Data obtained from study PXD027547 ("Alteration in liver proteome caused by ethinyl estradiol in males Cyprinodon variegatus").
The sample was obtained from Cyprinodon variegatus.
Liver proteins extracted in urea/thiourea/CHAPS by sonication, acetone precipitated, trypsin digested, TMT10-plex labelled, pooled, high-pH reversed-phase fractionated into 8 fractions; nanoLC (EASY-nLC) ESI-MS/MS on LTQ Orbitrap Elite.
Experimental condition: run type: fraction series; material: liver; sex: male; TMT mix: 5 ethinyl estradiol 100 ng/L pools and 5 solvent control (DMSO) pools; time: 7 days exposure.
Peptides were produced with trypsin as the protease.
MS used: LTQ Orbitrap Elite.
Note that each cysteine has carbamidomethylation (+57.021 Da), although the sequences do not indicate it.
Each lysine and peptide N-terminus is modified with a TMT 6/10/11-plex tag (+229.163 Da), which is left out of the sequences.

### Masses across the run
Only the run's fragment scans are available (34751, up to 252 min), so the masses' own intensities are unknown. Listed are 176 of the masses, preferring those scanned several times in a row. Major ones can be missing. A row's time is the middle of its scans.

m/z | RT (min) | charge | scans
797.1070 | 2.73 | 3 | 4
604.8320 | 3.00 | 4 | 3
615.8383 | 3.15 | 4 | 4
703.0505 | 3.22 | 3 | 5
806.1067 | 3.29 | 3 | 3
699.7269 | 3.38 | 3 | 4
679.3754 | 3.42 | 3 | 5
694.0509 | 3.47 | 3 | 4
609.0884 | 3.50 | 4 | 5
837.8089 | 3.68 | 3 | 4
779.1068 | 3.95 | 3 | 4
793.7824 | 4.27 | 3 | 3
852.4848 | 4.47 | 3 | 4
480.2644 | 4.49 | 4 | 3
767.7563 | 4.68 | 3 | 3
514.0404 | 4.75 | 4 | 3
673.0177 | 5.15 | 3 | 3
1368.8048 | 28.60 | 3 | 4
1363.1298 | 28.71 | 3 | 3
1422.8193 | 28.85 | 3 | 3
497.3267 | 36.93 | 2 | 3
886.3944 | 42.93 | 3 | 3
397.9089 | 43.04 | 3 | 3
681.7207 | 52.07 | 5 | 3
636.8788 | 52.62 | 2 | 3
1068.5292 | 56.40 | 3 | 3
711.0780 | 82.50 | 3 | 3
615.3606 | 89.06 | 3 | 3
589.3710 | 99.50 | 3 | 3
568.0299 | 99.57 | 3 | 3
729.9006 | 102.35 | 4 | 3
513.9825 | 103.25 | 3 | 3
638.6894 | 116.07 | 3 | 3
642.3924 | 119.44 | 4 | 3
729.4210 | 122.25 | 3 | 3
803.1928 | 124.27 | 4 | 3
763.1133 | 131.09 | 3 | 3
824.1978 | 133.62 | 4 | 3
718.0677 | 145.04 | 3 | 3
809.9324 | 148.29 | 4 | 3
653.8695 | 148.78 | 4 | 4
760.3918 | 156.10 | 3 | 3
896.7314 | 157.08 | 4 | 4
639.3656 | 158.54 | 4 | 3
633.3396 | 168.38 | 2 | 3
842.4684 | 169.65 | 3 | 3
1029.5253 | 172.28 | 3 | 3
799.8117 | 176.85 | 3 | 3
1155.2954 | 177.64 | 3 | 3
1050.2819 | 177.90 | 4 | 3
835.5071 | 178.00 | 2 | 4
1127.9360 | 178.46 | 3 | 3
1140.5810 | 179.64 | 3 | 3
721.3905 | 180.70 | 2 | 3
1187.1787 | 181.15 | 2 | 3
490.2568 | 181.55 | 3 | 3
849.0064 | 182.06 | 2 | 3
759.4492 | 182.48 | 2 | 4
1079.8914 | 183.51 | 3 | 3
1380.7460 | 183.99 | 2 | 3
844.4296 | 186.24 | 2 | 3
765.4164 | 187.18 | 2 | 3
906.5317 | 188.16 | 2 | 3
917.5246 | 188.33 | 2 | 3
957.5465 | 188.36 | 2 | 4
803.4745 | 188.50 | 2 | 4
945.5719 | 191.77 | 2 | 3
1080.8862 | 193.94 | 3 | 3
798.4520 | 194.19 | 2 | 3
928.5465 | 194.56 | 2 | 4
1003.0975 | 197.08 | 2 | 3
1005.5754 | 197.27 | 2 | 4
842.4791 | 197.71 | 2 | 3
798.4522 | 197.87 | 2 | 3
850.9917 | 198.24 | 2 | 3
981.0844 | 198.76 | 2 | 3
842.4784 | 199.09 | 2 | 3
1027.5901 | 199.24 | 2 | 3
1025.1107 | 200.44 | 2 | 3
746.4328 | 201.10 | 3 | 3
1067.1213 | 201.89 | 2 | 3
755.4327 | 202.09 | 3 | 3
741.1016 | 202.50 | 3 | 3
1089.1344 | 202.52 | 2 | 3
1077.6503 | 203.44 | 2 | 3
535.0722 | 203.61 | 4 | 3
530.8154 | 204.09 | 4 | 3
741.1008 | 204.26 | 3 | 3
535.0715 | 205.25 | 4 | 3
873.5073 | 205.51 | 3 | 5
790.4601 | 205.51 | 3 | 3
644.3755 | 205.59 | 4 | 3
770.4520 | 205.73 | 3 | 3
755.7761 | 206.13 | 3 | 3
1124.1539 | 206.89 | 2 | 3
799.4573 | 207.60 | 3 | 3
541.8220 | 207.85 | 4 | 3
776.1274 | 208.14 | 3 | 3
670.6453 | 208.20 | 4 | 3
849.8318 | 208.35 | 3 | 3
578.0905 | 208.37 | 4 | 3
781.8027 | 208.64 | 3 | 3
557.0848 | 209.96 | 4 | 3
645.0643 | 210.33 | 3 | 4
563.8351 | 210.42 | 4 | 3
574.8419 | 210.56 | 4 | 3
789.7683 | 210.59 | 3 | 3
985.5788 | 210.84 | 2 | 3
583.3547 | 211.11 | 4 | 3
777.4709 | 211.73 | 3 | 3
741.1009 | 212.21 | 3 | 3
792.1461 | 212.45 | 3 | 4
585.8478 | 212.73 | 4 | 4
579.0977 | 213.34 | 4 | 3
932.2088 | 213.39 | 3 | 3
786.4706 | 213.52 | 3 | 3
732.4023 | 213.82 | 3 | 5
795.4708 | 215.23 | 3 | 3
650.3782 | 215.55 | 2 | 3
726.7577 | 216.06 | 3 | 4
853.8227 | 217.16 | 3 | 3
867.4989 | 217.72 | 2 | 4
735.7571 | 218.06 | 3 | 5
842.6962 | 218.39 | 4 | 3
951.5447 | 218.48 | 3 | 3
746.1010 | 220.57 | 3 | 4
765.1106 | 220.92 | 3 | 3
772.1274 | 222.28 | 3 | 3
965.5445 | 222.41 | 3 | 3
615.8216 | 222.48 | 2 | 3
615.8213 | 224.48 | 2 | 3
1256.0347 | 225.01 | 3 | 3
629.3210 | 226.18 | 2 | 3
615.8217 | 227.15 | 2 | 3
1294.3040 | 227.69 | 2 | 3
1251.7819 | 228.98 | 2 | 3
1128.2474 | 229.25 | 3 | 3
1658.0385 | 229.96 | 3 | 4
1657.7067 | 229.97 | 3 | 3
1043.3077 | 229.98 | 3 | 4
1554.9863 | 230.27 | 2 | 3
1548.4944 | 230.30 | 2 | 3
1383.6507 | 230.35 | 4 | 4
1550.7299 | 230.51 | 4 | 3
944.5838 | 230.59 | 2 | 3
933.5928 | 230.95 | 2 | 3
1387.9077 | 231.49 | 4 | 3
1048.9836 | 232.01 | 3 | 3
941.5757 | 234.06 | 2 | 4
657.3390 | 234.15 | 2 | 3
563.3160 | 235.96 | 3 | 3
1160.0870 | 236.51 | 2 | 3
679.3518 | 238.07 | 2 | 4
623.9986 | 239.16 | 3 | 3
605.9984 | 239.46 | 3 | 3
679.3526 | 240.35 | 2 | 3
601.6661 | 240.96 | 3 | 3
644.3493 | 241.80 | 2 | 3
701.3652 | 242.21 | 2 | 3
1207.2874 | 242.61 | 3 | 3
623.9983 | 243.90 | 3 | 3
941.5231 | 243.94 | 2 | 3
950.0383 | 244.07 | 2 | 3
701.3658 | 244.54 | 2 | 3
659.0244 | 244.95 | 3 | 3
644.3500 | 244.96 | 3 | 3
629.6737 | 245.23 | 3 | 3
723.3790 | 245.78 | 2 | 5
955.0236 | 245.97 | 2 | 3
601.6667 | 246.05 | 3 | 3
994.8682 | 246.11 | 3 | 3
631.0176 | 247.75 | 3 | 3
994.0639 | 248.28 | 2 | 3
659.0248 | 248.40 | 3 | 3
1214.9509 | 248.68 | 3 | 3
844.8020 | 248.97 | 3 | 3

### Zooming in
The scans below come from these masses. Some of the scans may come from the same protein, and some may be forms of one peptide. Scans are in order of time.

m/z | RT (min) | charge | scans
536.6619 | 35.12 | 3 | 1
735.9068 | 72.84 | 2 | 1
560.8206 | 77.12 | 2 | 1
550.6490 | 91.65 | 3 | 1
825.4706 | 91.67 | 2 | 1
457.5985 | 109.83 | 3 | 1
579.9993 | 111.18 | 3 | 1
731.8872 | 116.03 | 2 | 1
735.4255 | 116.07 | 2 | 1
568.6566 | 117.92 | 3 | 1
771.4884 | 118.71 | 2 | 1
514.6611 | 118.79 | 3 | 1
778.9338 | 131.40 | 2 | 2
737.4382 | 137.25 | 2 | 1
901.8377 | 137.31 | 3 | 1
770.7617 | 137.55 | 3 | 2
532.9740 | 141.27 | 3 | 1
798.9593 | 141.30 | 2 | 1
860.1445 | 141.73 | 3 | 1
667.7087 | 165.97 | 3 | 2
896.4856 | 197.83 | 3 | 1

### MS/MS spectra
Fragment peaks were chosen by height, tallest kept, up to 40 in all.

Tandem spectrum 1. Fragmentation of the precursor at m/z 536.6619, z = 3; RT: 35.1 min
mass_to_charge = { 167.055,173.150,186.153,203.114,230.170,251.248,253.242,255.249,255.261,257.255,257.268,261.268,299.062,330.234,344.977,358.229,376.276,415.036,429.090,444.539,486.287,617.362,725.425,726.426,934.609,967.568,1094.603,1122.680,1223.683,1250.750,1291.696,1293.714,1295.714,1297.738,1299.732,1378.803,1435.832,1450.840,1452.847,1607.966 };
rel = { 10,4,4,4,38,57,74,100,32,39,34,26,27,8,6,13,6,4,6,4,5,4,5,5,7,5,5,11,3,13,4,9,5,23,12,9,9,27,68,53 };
Explained peaks: 376.276 = y1+ +K, 934.609 = y5+, 1122.680 = y7+ +ST, 1250.750 = y8+ +Q, 358.229 = b1+ +Q, 486.287 = b2+ +Q, 617.362 = y8-NH3++, 330.234 = a1+, 1607.966 = p+, 230.170 = intact tag
Top candidate: QQSTGGSKK
Confidence: 0.90
Source protein: Protein disulfide-isomerase A6 (A0A3Q2C8E9)

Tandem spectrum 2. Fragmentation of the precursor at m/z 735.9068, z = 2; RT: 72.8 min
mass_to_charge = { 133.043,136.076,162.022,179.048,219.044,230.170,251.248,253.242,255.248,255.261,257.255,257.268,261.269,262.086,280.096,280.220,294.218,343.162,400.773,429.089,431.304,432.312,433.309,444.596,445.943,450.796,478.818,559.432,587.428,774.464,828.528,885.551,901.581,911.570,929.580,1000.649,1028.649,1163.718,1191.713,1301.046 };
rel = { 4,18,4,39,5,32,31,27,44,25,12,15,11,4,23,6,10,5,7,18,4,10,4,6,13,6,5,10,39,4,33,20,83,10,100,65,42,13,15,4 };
Explained peaks: 179.048 = y1+ +C, 280.096 = y2+ +T, 587.428 = b1+ +K, 828.528 = b4+ +PGS, 929.580 = b5+ +T, 1028.649 = b6+ +V, 1191.713 = b7+ +Y, 262.086 = y2-H2O+, 911.570 = b5-H2O+, 559.432 = a1+, 901.581 = a5+, 1000.649 = a6+, 1163.718 = a7+, 343.162 = int PGST, 133.043 = immonium C(cam), 136.076 = immonium Y, 230.170 = intact tag
Top candidate: KPGSTVYTC
Confidence: 0.99
Source protein: Sarcosine dehydrogenase, mitochondrial (A0A3Q2FSY5)

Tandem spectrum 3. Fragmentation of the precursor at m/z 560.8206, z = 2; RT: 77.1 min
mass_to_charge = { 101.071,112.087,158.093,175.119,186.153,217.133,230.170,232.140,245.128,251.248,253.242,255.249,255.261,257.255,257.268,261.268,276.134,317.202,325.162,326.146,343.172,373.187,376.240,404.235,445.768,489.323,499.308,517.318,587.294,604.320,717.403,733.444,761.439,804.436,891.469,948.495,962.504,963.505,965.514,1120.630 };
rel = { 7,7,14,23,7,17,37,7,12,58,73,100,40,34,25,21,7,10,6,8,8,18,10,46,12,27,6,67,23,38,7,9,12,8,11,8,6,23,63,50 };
Explained peaks: 175.119 = y1+ +R, 232.140 = y2+ +G, 604.320 = y5+ +PFQ, 717.403 = y6+ +I, 804.436 = y7+ +S, 317.202 = b1+ +S, 404.235 = b2+ +S, 517.318 = b3+ +I, 761.439 = b5+ +PF, 158.093 = y1-NH3+, 343.172 = y3-NH3+, 587.294 = y5-NH3+, 499.308 = b3-H2O+, 376.240 = a2+, 489.323 = a3+, 733.444 = a5+, 1120.630 = p+, 373.187 = int PFQ, 101.071 = immonium Q, 112.087 = immonium R-NH3, 230.170 = intact tag
Top candidate: SSIPFQGR
Confidence: 0.99
Source protein: Sarcosine dehydrogenase, mitochondrial (A0A3Q2FSY5)

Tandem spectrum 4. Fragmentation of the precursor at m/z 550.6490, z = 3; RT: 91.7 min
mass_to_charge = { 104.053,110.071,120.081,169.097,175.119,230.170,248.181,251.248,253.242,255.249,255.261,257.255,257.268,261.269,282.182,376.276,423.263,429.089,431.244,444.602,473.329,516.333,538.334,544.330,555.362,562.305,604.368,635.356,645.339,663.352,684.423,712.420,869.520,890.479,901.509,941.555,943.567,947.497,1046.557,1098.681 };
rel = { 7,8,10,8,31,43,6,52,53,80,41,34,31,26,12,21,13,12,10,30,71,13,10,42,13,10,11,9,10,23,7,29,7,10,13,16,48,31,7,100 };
Explained peaks: 376.276 = y1+ +K, 473.329 = y2+ +P, 604.368 = y3+ +M, 562.305 = b4+, 663.352 = b5+ +T, 890.479 = b8+ +LGG, 947.497 = b9+ +G, 645.339 = b5-H2O+, 635.356 = a5+, 104.053 = immonium M, 230.170 = intact tag
Top candidate: GSTSTLGGGVMPK
Confidence: 0.99
Source protein: Protein disulfide-isomerase A6 (A0A3Q2C8E9)

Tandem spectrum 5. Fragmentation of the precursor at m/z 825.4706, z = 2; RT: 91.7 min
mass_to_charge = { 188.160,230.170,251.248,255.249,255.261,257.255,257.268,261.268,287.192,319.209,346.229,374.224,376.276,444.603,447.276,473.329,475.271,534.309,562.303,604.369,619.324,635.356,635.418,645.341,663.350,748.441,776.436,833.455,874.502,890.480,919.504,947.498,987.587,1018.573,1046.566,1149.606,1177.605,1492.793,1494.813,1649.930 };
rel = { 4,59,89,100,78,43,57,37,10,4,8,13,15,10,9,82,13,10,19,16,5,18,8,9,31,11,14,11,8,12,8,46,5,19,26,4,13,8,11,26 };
Same neutral mass as scan 4, in a different charge state and at about the same time. The peaks in common include that scan's b4+, b5+, b8+, b9+, y1+, y2+ and y3+.
Explained peaks: 376.276 = y1+ +K, 473.329 = y2+ +P, 604.369 = y3+ +M, 874.502 = y7+, 987.587 = y8+ +L, 287.192 = b1+ +G, 374.224 = b2+ +S, 475.271 = b3+ +T, 562.303 = b4+ +S, 663.350 = b5+ +T, 776.436 = b6+ +L, 833.455 = b7+ +G, 890.480 = b8+ +G, 947.498 = b9+ +G, 1046.566 = b10+ +V, 1177.605 = b11+ +M, 645.341 = b5-H2O+, 346.229 = a2+, 447.276 = a3+, 534.309 = a4+, 635.356 = a5+, 748.441 = a6+, 919.504 = a9+, 1018.573 = a10+, 1149.606 = a11+, 1649.930 = p+, 230.170 = intact tag
Top candidate: GSTSTLGGGVMPK
Confidence: 0.99
Source protein: Protein disulfide-isomerase A6 (A0A3Q2C8E9)

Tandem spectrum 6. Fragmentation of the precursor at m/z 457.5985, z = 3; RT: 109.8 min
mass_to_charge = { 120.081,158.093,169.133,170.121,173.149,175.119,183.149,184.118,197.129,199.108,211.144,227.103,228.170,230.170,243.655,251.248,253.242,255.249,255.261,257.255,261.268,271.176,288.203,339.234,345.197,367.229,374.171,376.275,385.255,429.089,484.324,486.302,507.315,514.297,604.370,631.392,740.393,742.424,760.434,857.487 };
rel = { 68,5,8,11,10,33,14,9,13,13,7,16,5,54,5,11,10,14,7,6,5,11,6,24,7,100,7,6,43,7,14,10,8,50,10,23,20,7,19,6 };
Explained peaks: 175.119 = y1+ +R, 288.203 = y2+ +L, 385.255 = y3+ +P, 484.324 = y4+ +V, 631.392 = y5+ +F, 760.434 = y6+ +E, 857.487 = y7+ +P, 367.229 = b1+ +H, 184.118 = b1++, 514.297 = b2+ +F, 740.393 = b4+ +PE, 158.093 = y1-NH3+, 271.176 = y2-NH3+, 742.424 = y6-H2O+, 339.234 = a1+, 486.302 = a2+, 169.133 = int VP-CO, 183.149 = int PL-CO, 197.129 = int VP, 199.108 = int PE-CO, 211.144 = int PL, 227.103 = int PE, 374.171 = int FPE, 120.081 = immonium F, 230.170 = intact tag
Top candidate: HFPEFVPLR
Confidence: 0.99
Source protein: H(+)-transporting two-sector ATPase (A0A3Q2EC50)

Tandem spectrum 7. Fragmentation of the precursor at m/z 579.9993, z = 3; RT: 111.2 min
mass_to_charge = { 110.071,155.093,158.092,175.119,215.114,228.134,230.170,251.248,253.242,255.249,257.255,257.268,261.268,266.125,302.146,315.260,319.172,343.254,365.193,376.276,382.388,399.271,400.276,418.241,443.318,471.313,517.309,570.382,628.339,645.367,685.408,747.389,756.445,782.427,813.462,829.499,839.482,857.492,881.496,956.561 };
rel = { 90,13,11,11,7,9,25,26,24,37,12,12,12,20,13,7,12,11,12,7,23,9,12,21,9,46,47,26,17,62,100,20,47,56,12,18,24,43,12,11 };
Explained peaks: 175.119 = y1+ +R, 319.172 = y3+ +SG, 418.241 = y4+ +V, 517.309 = y5+ +V, 645.367 = y6+ +Q, 782.427 = y7+ +H, 881.496 = y8+ +V, 343.254 = b1+ +L, 400.276 = b2+ +G, 471.313 = b3+ +A, 570.382 = b4+ +V, 685.408 = b5+ +D, 756.445 = b6+ +A, 857.492 = b7+ +T, 956.561 = b8+ +V, 158.092 = y1-NH3+, 215.114 = y2-NH3+, 302.146 = y3-NH3+, 628.339 = y6-NH3+, 839.482 = b7-H2O+, 315.260 = a1+, 443.318 = a3+, 829.499 = a7+, 228.134 = int QV, 266.125 = int HQ, 365.193 = int VHQ, 110.071 = immonium H, 230.170 = intact tag
Top candidate: LGAVDATVHQVVSGR
Confidence: 0.99
Source protein: Protein disulfide-isomerase A6 (A0A3Q2C8E9)

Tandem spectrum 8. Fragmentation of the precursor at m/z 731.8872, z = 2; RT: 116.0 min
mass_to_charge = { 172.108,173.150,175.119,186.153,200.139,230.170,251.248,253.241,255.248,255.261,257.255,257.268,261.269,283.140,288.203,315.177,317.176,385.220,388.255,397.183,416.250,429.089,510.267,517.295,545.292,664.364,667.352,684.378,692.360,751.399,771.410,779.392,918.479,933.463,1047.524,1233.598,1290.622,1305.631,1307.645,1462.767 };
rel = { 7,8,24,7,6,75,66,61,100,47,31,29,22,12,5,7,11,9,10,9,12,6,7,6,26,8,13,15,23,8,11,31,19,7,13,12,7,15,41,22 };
Explained peaks: 175.119 = y1+ +R, 288.203 = y2+ +L, 684.378 = y6+, 771.410 = y7+ +S, 918.479 = y8+ +F, 1047.524 = y9+ +E, 416.250 = b1+ +W, 545.292 = b2+ +E, 692.360 = b3+ +F, 779.392 = b4+ +S, 933.463 = b6+ +PG, 385.220 = y3-NH3+, 667.352 = y6-NH3+, 388.255 = a1+, 517.295 = a2+, 664.364 = a3+, 751.399 = a4+, 1462.767 = p+, 283.140 = int PGQ, 397.183 = int PGQN, 510.267 = int PGQNL, 230.170 = intact tag
Top candidate: WEFSPGQNLR
Confidence: 0.99
Source protein: H(+)-transporting two-sector ATPase (A0A3Q2EC50)

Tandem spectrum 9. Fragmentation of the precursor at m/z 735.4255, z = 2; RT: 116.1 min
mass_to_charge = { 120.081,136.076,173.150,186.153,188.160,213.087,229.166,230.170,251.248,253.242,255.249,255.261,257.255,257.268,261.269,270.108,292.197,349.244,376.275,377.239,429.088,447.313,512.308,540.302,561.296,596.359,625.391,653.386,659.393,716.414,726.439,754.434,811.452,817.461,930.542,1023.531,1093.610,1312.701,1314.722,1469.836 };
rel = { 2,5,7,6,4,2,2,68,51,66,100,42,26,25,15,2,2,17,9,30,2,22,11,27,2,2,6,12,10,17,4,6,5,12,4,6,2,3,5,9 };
Explained peaks: 376.275 = y1+ +K, 447.313 = y2+ +A, 659.393 = y4+ +PD, 716.414 = y5+ +G, 817.461 = y6+ +T, 930.542 = y7+ +L, 1093.610 = y8+ +Y, 377.239 = b1+ +F, 540.302 = b2+ +Y, 653.386 = b3+ +L, 754.434 = b4+ +T, 811.452 = b5+ +G, 1023.531 = b7+ +PD, 349.244 = a1+, 512.308 = a2+, 625.391 = a3+, 726.439 = a4+, 1469.836 = p+, 270.108 = int GPD, 120.081 = immonium F, 136.076 = immonium Y, 230.170 = intact tag
Top candidate: FYLTGPDAK
Confidence: 0.99
Source protein: Sarcosine dehydrogenase, mitochondrial (A0A3Q2FSY5)

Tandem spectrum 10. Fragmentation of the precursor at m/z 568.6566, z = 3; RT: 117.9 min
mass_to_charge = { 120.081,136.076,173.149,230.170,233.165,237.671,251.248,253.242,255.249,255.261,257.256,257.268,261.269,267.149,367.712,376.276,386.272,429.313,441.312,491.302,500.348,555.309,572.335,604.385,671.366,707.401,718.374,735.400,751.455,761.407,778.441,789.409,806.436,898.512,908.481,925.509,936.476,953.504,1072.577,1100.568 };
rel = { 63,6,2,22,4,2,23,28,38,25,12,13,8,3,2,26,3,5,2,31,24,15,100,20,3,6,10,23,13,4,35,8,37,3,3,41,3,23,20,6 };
Explained peaks: 376.276 = y1+ +K, 491.302 = y2+ +D, 604.385 = y3+ +I, 751.455 = y4+ +F, 386.272 = b1+ +R, 572.335 = b3+ +AD, 735.400 = b4+ +Y, 806.436 = b5+ +A, 953.504 = b6+ +F, 1100.568 = b7+ +F, 555.309 = b3-NH3+, 718.374 = b4-NH3+, 789.409 = b5-NH3+, 936.476 = b6-NH3+, 429.313 = a2+, 707.401 = a4+, 778.441 = a5+, 925.509 = a6+, 1072.577 = a7+, 120.081 = immonium F, 136.076 = immonium Y, 230.170 = intact tag
Top candidate: RADYAFFIDK
Confidence: 0.99
Source protein: Sarcosine dehydrogenase, mitochondrial (A0A3Q2FSY5)

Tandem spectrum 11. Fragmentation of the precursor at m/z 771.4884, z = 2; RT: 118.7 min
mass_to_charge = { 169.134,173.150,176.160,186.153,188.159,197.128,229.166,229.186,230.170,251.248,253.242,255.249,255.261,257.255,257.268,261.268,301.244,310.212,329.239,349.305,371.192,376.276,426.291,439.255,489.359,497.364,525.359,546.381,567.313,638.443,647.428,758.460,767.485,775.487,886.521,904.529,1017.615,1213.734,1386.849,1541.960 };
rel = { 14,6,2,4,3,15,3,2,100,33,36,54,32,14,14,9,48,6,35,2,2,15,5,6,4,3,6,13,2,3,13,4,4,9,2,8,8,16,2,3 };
Explained peaks: 376.276 = y1+ +K, 489.359 = y2+ +I, 546.381 = y3+ +G, 647.428 = y4+ +T, 775.487 = y5+ +Q, 904.529 = y6+ +E, 1017.615 = y7+ +L, 1213.734 = y9+ +PV, 329.239 = b1+ +V, 426.291 = b2+ +P, 525.359 = b3+ +V, 638.443 = b4+ +L, 767.485 = b5+ +E, 758.460 = y5-NH3+, 886.521 = y6-H2O+, 301.244 = a1+, 497.364 = a3+, 1541.960 = p+, 310.212 = int PVL, 371.192 = int LEQ, 439.255 = int PVLE, 567.313 = int PVLEQ, 230.170 = intact tag
Top candidate: VPVLEQTGIK
Confidence: 0.99
Source protein: Sarcosine dehydrogenase, mitochondrial (A0A3Q2FSY5)

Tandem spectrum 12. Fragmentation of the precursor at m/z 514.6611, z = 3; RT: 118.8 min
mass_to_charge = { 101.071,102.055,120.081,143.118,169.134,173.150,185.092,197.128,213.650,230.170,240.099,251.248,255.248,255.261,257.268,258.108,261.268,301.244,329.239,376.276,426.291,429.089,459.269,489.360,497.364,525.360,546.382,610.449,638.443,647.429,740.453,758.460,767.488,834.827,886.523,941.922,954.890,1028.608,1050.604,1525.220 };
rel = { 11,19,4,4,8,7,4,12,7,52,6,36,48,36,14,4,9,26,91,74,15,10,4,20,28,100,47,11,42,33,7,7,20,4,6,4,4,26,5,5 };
The same neutral mass as scan 11, at another charge and at about the same time. Shared peaks include that scan's b2+, b3+, b4+, b5+, y1+, y2+, y3+ and y4+.
Explained peaks: 376.276 = y1+ +K, 489.360 = y2+ +I, 546.382 = y3+ +G, 647.429 = y4+ +T, 329.239 = b1+ +V, 426.291 = b2+ +P, 525.360 = b3+ +V, 638.443 = b4+ +L, 767.488 = b5+ +E, 758.460 = y5-NH3+, 886.523 = y6-H2O+, 301.244 = a1+, 497.364 = a3+, 610.449 = a4+, 169.134 = int PV-CO, 197.128 = int PV, 240.099 = int EQ-H2O, 258.108 = int EQ, 101.071 = immonium Q, 102.055 = immonium E, 230.170 = intact tag
Top candidate: VPVLEQTGIK
Confidence: 0.99
Source protein: Sarcosine dehydrogenase, mitochondrial (A0A3Q2FSY5)

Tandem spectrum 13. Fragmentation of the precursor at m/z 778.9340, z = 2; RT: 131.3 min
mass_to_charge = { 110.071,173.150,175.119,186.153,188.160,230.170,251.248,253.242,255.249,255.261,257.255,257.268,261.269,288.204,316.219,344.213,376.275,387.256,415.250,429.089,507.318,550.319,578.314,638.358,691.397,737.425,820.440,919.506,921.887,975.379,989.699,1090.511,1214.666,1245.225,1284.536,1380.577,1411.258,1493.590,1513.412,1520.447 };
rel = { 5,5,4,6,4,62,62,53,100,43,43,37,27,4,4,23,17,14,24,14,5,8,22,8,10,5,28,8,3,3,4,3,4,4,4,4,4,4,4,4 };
Explained peaks: 376.275 = y1+ +K, 507.318 = y2+ +M, 638.358 = y3+ +M, 737.425 = y4+ +V, 344.213 = b1+ +N, 415.250 = b2+ +A, 578.314 = b3+ +Y, 691.397 = b4+ +L, 820.440 = b5+ +E, 919.506 = b6+ +V, 316.219 = a1+, 387.256 = a2+, 550.319 = a3+, 230.170 = intact tag
Top candidate: NAYLEVMMK
Confidence: 0.99
Source protein: Protein disulfide-isomerase A6 (A0A3Q2C8E9)

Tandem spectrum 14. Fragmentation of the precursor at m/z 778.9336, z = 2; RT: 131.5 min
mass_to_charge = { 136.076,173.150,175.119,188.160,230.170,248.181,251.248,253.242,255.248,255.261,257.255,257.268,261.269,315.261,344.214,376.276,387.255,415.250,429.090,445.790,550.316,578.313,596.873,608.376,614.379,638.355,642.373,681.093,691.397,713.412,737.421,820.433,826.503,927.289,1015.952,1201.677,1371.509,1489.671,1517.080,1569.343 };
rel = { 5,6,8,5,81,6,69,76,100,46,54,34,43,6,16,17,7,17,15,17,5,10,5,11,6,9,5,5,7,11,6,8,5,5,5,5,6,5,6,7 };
Same precursor as scan 13 and at about the same time. Recurring here: scan 13's b1+, b2+, b3+, b4+, b5+, y1+, y3+ and y4+.
Explained peaks: 376.276 = y1+ +K, 638.355 = y3+ +MM, 737.421 = y4+ +V, 344.214 = b1+ +N, 415.250 = b2+ +A, 578.313 = b3+ +Y, 691.397 = b4+ +L, 820.433 = b5+ +E, 387.255 = a2+, 550.316 = a3+, 136.076 = immonium Y, 230.170 = intact tag
Top candidate: NAYLEVMMK
Confidence: 0.90
Source protein: Protein disulfide-isomerase A6 (A0A3Q2C8E9)

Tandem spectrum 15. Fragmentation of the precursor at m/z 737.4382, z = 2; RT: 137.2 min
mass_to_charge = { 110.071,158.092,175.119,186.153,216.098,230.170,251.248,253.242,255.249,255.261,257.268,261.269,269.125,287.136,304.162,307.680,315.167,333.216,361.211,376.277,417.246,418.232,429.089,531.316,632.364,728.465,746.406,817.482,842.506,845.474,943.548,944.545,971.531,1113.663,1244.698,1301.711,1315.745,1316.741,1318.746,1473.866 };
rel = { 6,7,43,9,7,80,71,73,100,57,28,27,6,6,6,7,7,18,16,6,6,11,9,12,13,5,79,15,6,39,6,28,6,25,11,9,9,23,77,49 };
Explained peaks: 175.119 = y1+ +R, 304.162 = y2+ +E, 417.246 = y3+ +L, 728.465 = y6+ +VVL, 842.506 = y7+ +N, 943.548 = y8+ +T, 1113.663 = y10+ +GL, 361.211 = b1+ +M, 418.232 = b2+ +G, 531.316 = b3+ +L, 632.364 = b4+ +T, 746.406 = b5+ +N, 845.474 = b6+ +V, 944.545 = b7+ +V, 158.092 = y1-NH3+, 287.136 = y2-NH3+, 333.216 = a1+, 817.482 = a6+, 1473.866 = p+, 315.167 = int TNV, 230.170 = intact tag
Top candidate: MGLTNVVLLER
Confidence: 0.99
Source protein: Sarcosine dehydrogenase, mitochondrial (A0A3Q2FSY5)

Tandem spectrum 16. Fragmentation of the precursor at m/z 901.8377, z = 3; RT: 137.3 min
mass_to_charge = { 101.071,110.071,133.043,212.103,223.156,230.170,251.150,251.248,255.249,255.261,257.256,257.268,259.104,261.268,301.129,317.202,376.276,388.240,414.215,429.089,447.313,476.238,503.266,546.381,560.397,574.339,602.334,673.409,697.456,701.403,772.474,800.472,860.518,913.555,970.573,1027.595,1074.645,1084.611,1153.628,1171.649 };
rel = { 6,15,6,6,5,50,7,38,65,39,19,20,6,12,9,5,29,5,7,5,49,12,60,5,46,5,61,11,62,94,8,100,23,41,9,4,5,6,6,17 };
Explained peaks: 376.276 = y1+ +K, 447.313 = y2+ +A, 560.397 = y3+ +L, 697.456 = y4+ +H, 860.518 = y5+ +Y, 1074.645 = y7+ +TL, 317.202 = b1+ +S, 388.240 = b2+ +A, 503.266 = b3+ +D, 602.334 = b4+ +V, 701.403 = b5+ +V, 800.472 = b6+ +V, 913.555 = b7+ +I, 970.573 = b8+ +G, 1027.595 = b9+ +G, 1084.611 = b10+ +G, 1171.649 = b11+ +S, 574.339 = a4+, 673.409 = a5+, 772.474 = a6+, 223.156 = int HL-CO, 251.150 = int HL, 259.104 = int GGGS, 301.129 = int YH, 414.215 = int LYH, 101.071 = immonium Q, 110.071 = immonium H, 133.043 = immonium C(cam), 230.170 = intact tag
Top candidate: SADVVVIGGGSLGCQTLYHLAK
Confidence: 0.99
Source protein: Sarcosine dehydrogenase, mitochondrial (A0A3Q2FSY5)

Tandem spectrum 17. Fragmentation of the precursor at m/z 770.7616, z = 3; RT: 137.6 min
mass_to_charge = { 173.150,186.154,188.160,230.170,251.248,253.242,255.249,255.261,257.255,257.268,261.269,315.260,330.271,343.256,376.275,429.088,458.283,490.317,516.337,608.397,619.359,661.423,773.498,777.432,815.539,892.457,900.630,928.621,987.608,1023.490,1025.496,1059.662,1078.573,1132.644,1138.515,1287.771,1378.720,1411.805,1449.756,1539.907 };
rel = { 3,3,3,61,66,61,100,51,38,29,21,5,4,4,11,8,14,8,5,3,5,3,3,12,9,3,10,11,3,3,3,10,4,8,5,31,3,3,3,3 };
Explained peaks: 376.275 = y1+ +K, 490.317 = y2+ +N, 619.359 = y3+ +E, 777.432 = y5+ +GT, 892.457 = y6+ +D, 1023.490 = y7+ +M, 1138.515 = y8+ +D, 343.256 = b1+ +I, 458.283 = b2+ +D, 815.539 = b3+ +K, 928.621 = b4+ +L, 1059.662 = b5+ +M, 1287.771 = b7+ +LD, 315.260 = a1+, 900.630 = a4+, 230.170 = intact tag
Top candidate: IDKLMLDMDGTENK
Confidence: 0.99
Source protein: phosphopyruvate hydratase (A0A3Q2CIT6)

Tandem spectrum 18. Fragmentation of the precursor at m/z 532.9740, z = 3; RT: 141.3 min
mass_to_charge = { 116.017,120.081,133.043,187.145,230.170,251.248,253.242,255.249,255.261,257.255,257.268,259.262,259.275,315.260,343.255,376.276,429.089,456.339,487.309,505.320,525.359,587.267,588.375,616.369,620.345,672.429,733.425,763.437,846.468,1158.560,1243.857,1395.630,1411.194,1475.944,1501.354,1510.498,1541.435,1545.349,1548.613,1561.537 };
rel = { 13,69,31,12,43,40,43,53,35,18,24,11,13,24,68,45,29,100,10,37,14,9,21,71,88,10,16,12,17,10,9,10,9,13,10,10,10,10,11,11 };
Explained peaks: 376.276 = y1+ +K, 505.320 = y2+ +E, 620.345 = y3+ +D, 733.425 = y4+ +I, 343.255 = b1+ +I, 456.339 = b2+ +I, 616.369 = b3+ +C, 763.437 = b4+ +F, 487.309 = y2-H2O+, 846.468 = b5-H2O+, 315.260 = a1+, 588.375 = a3+, 120.081 = immonium F, 133.043 = immonium C(cam), 230.170 = intact tag
Top candidate: IICFTIDEK
Confidence: 0.99
Source protein: Sarcosine dehydrogenase, mitochondrial (A0A3Q2FSY5)

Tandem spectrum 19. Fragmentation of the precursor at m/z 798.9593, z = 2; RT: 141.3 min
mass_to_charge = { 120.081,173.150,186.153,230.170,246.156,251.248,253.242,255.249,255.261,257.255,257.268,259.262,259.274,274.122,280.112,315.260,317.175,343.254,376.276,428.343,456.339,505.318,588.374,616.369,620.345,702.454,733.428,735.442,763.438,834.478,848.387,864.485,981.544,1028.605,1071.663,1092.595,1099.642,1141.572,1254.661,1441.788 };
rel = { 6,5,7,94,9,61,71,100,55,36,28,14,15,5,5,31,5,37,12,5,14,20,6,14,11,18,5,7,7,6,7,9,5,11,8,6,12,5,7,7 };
The same neutral mass as scan 18, at another charge and at about the same time. Shared peaks include that scan's b1+, b2+, b3+, b4+, y1+, y2+, y3+ and y4+.
Explained peaks: 376.276 = y1+ +K, 505.318 = y2+ +E, 620.345 = y3+ +D, 733.428 = y4+ +I, 834.478 = y5+ +T, 981.544 = y6+ +F, 1141.572 = y7+ +C, 1254.661 = y8+ +I, 343.254 = b1+ +I, 456.339 = b2+ +I, 616.369 = b3+ +C, 763.438 = b4+ +F, 864.485 = b5+ +T, 1092.595 = b7+ +ID, 315.260 = a1+, 428.343 = a2+, 588.374 = a3+, 735.442 = a4+, 120.081 = immonium F, 230.170 = intact tag
Top candidate: IICFTIDEK
Confidence: 0.99
Source protein: Sarcosine dehydrogenase, mitochondrial (A0A3Q2FSY5)

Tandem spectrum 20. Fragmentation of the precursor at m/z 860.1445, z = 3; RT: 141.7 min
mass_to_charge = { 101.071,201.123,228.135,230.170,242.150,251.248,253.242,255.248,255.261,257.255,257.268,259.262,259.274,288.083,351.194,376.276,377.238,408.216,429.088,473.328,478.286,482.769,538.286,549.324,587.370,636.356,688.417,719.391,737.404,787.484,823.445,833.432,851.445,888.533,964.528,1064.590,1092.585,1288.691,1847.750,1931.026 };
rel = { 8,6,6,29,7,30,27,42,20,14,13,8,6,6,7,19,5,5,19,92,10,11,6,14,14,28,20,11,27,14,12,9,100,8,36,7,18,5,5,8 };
Explained peaks: 376.276 = y1+ +K, 473.328 = y2+ +P, 587.370 = y3+ +N, 688.417 = y4+ +T, 787.484 = y5+ +V, 888.533 = y6+ +T, 1288.691 = y10+, 377.238 = b1+ +F, 478.286 = b2+ +T, 549.324 = b3+ +A, 636.356 = b4+ +S, 737.404 = b5+ +T, 851.445 = b6+ +N, 964.528 = b7+ +I, 1092.585 = b8+ +Q, 719.391 = b5-H2O+, 833.432 = b6-H2O+, 823.445 = a6+, 1064.590 = a8+, 201.123 = int TV, 228.135 = int NI, 242.150 = int IQ, 288.083 = int GDD, 101.071 = immonium Q, 230.170 = intact tag
Top candidate: FTASTNIQVVGDDLTVTNPK
Confidence: 0.99
Source protein: phosphopyruvate hydratase (A0A3Q2CIT6)

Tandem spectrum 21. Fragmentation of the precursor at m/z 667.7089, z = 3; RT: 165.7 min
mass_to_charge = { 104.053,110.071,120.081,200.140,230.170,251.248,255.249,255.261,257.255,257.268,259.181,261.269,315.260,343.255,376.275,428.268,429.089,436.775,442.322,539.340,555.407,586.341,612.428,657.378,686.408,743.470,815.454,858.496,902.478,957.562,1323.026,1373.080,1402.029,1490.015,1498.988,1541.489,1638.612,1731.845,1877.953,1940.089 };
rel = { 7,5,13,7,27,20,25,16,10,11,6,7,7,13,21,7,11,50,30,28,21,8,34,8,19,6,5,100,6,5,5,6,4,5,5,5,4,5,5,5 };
Explained peaks: 376.275 = y1+ +K, 539.340 = y2+ +Y, 686.408 = y3+ +F, 815.454 = y4+ +E, 902.478 = y5+ +S, 343.255 = b1+ +I, 442.322 = b2+ +V, 555.407 = b3+ +I, 612.428 = b4+ +G, 743.470 = b5+ +M, 858.496 = b6+ +D, 957.562 = b7+ +V, 315.260 = a1+, 104.053 = immonium M, 120.081 = immonium F, 230.170 = intact tag
Top candidate: IVIGMDVAASEFYK
Confidence: 0.99
Source protein: phosphopyruvate hydratase (A0A3Q2CIT6)

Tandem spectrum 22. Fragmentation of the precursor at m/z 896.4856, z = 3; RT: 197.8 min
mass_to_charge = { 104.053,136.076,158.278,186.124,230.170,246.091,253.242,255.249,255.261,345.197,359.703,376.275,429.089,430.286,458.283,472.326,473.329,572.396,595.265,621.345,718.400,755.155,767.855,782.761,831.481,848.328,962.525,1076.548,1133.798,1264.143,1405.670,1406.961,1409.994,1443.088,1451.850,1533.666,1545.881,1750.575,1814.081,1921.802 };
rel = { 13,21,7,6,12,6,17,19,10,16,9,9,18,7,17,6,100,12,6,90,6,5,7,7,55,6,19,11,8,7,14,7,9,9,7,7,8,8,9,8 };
Explained peaks: 376.275 = y1+ +K, 473.329 = y2+ +P, 572.396 = y3+ +V, 345.197 = b1+ +D, 458.283 = b2+ +L, 621.345 = b3+ +Y, 718.400 = b4+ +P, 831.481 = b5+ +L, 962.525 = b6+ +M, 1405.670 = b10+, 430.286 = a2+, 246.091 = int MN, 104.053 = immonium M, 136.076 = immonium Y, 230.170 = intact tag
Top candidate: DLYPLMNVDDLYGTLYVPK
Confidence: 0.99
Source protein: Sarcosine dehydrogenase, mitochondrial (A0A3Q2FSY5)

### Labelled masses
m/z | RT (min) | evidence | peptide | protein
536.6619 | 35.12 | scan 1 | QQSTGGSKK | Protein disulfide-isomerase A6 (A0A3Q2C8E9)
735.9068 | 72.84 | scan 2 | KPGSTVYTC | Sarcosine dehydrogenase, mitochondrial (A0A3Q2FSY5)
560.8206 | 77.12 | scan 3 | SSIPFQGR | Sarcosine dehydrogenase, mitochondrial (A0A3Q2FSY5)
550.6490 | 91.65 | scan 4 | GSTSTLGGGVMPK | Protein disulfide-isomerase A6 (A0A3Q2C8E9)
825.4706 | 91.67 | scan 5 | GSTSTLGGGVMPK | Protein disulfide-isomerase A6 (A0A3Q2C8E9)
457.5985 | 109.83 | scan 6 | HFPEFVPLR | H(+)-transporting two-sector ATPase (A0A3Q2EC50)
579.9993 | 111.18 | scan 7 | LGAVDATVHQVVSGR | Protein disulfide-isomerase A6 (A0A3Q2C8E9)
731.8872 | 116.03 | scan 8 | WEFSPGQNLR | H(+)-transporting two-sector ATPase (A0A3Q2EC50)
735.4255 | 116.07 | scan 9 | FYLTGPDAK | Sarcosine dehydrogenase, mitochondrial (A0A3Q2FSY5)
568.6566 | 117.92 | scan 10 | RADYAFFIDK | Sarcosine dehydrogenase, mitochondrial (A0A3Q2FSY5)
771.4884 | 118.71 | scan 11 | VPVLEQTGIK | Sarcosine dehydrogenase, mitochondrial (A0A3Q2FSY5)
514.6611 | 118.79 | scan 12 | VPVLEQTGIK | Sarcosine dehydrogenase, mitochondrial (A0A3Q2FSY5)
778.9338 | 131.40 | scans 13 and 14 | NAYLEVMMK | Protein disulfide-isomerase A6 (A0A3Q2C8E9)
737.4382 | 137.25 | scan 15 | MGLTNVVLLER | Sarcosine dehydrogenase, mitochondrial (A0A3Q2FSY5)
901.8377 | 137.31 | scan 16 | SADVVVIGGGSLGCQTLYHLAK | Sarcosine dehydrogenase, mitochondrial (A0A3Q2FSY5)
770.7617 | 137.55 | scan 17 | IDKLMLDMDGTENK | phosphopyruvate hydratase (A0A3Q2CIT6)
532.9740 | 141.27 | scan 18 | IICFTIDEK | Sarcosine dehydrogenase, mitochondrial (A0A3Q2FSY5)
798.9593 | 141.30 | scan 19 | IICFTIDEK | Sarcosine dehydrogenase, mitochondrial (A0A3Q2FSY5)
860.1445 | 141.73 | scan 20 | FTASTNIQVVGDDLTVTNPK | phosphopyruvate hydratase (A0A3Q2CIT6)
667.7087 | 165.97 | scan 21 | IVIGMDVAASEFYK | phosphopyruvate hydratase (A0A3Q2CIT6)
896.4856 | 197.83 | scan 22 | DLYPLMNVDDLYGTLYVPK | Sarcosine dehydrogenase, mitochondrial (A0A3Q2FSY5)

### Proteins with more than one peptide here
- Scans 1, 4, 5, 7, 13 and 14: 4 peptides of Protein disulfide-isomerase A6 (A0A3Q2C8E9). These scans cover residues 151-159, 216-230, 313-321 and 392-404 of its 440 residues.
- Scans 2, 3, 9, 10, 11, 12, 15, 16, 18, 19 and 22: 9 peptides of Sarcosine dehydrogenase, mitochondrial (A0A3Q2FSY5). These scans cover residues 63-95, 186-204, 365-374, 576-584, 598-606, 800-807, 822-830 and 851-860 of its 916 residues.
- Scans 6 and 8: 2 peptides of H(+)-transporting two-sector ATPase (A0A3Q2EC50). These scans cover residues 133-142 and 468-476 of its 617 residues.
- Scans 17, 20 and 21: 3 peptides of phosphopyruvate hydratase (A0A3Q2CIT6). These scans cover residues 90-103, 240-253 and 307-326 of its 432 residues.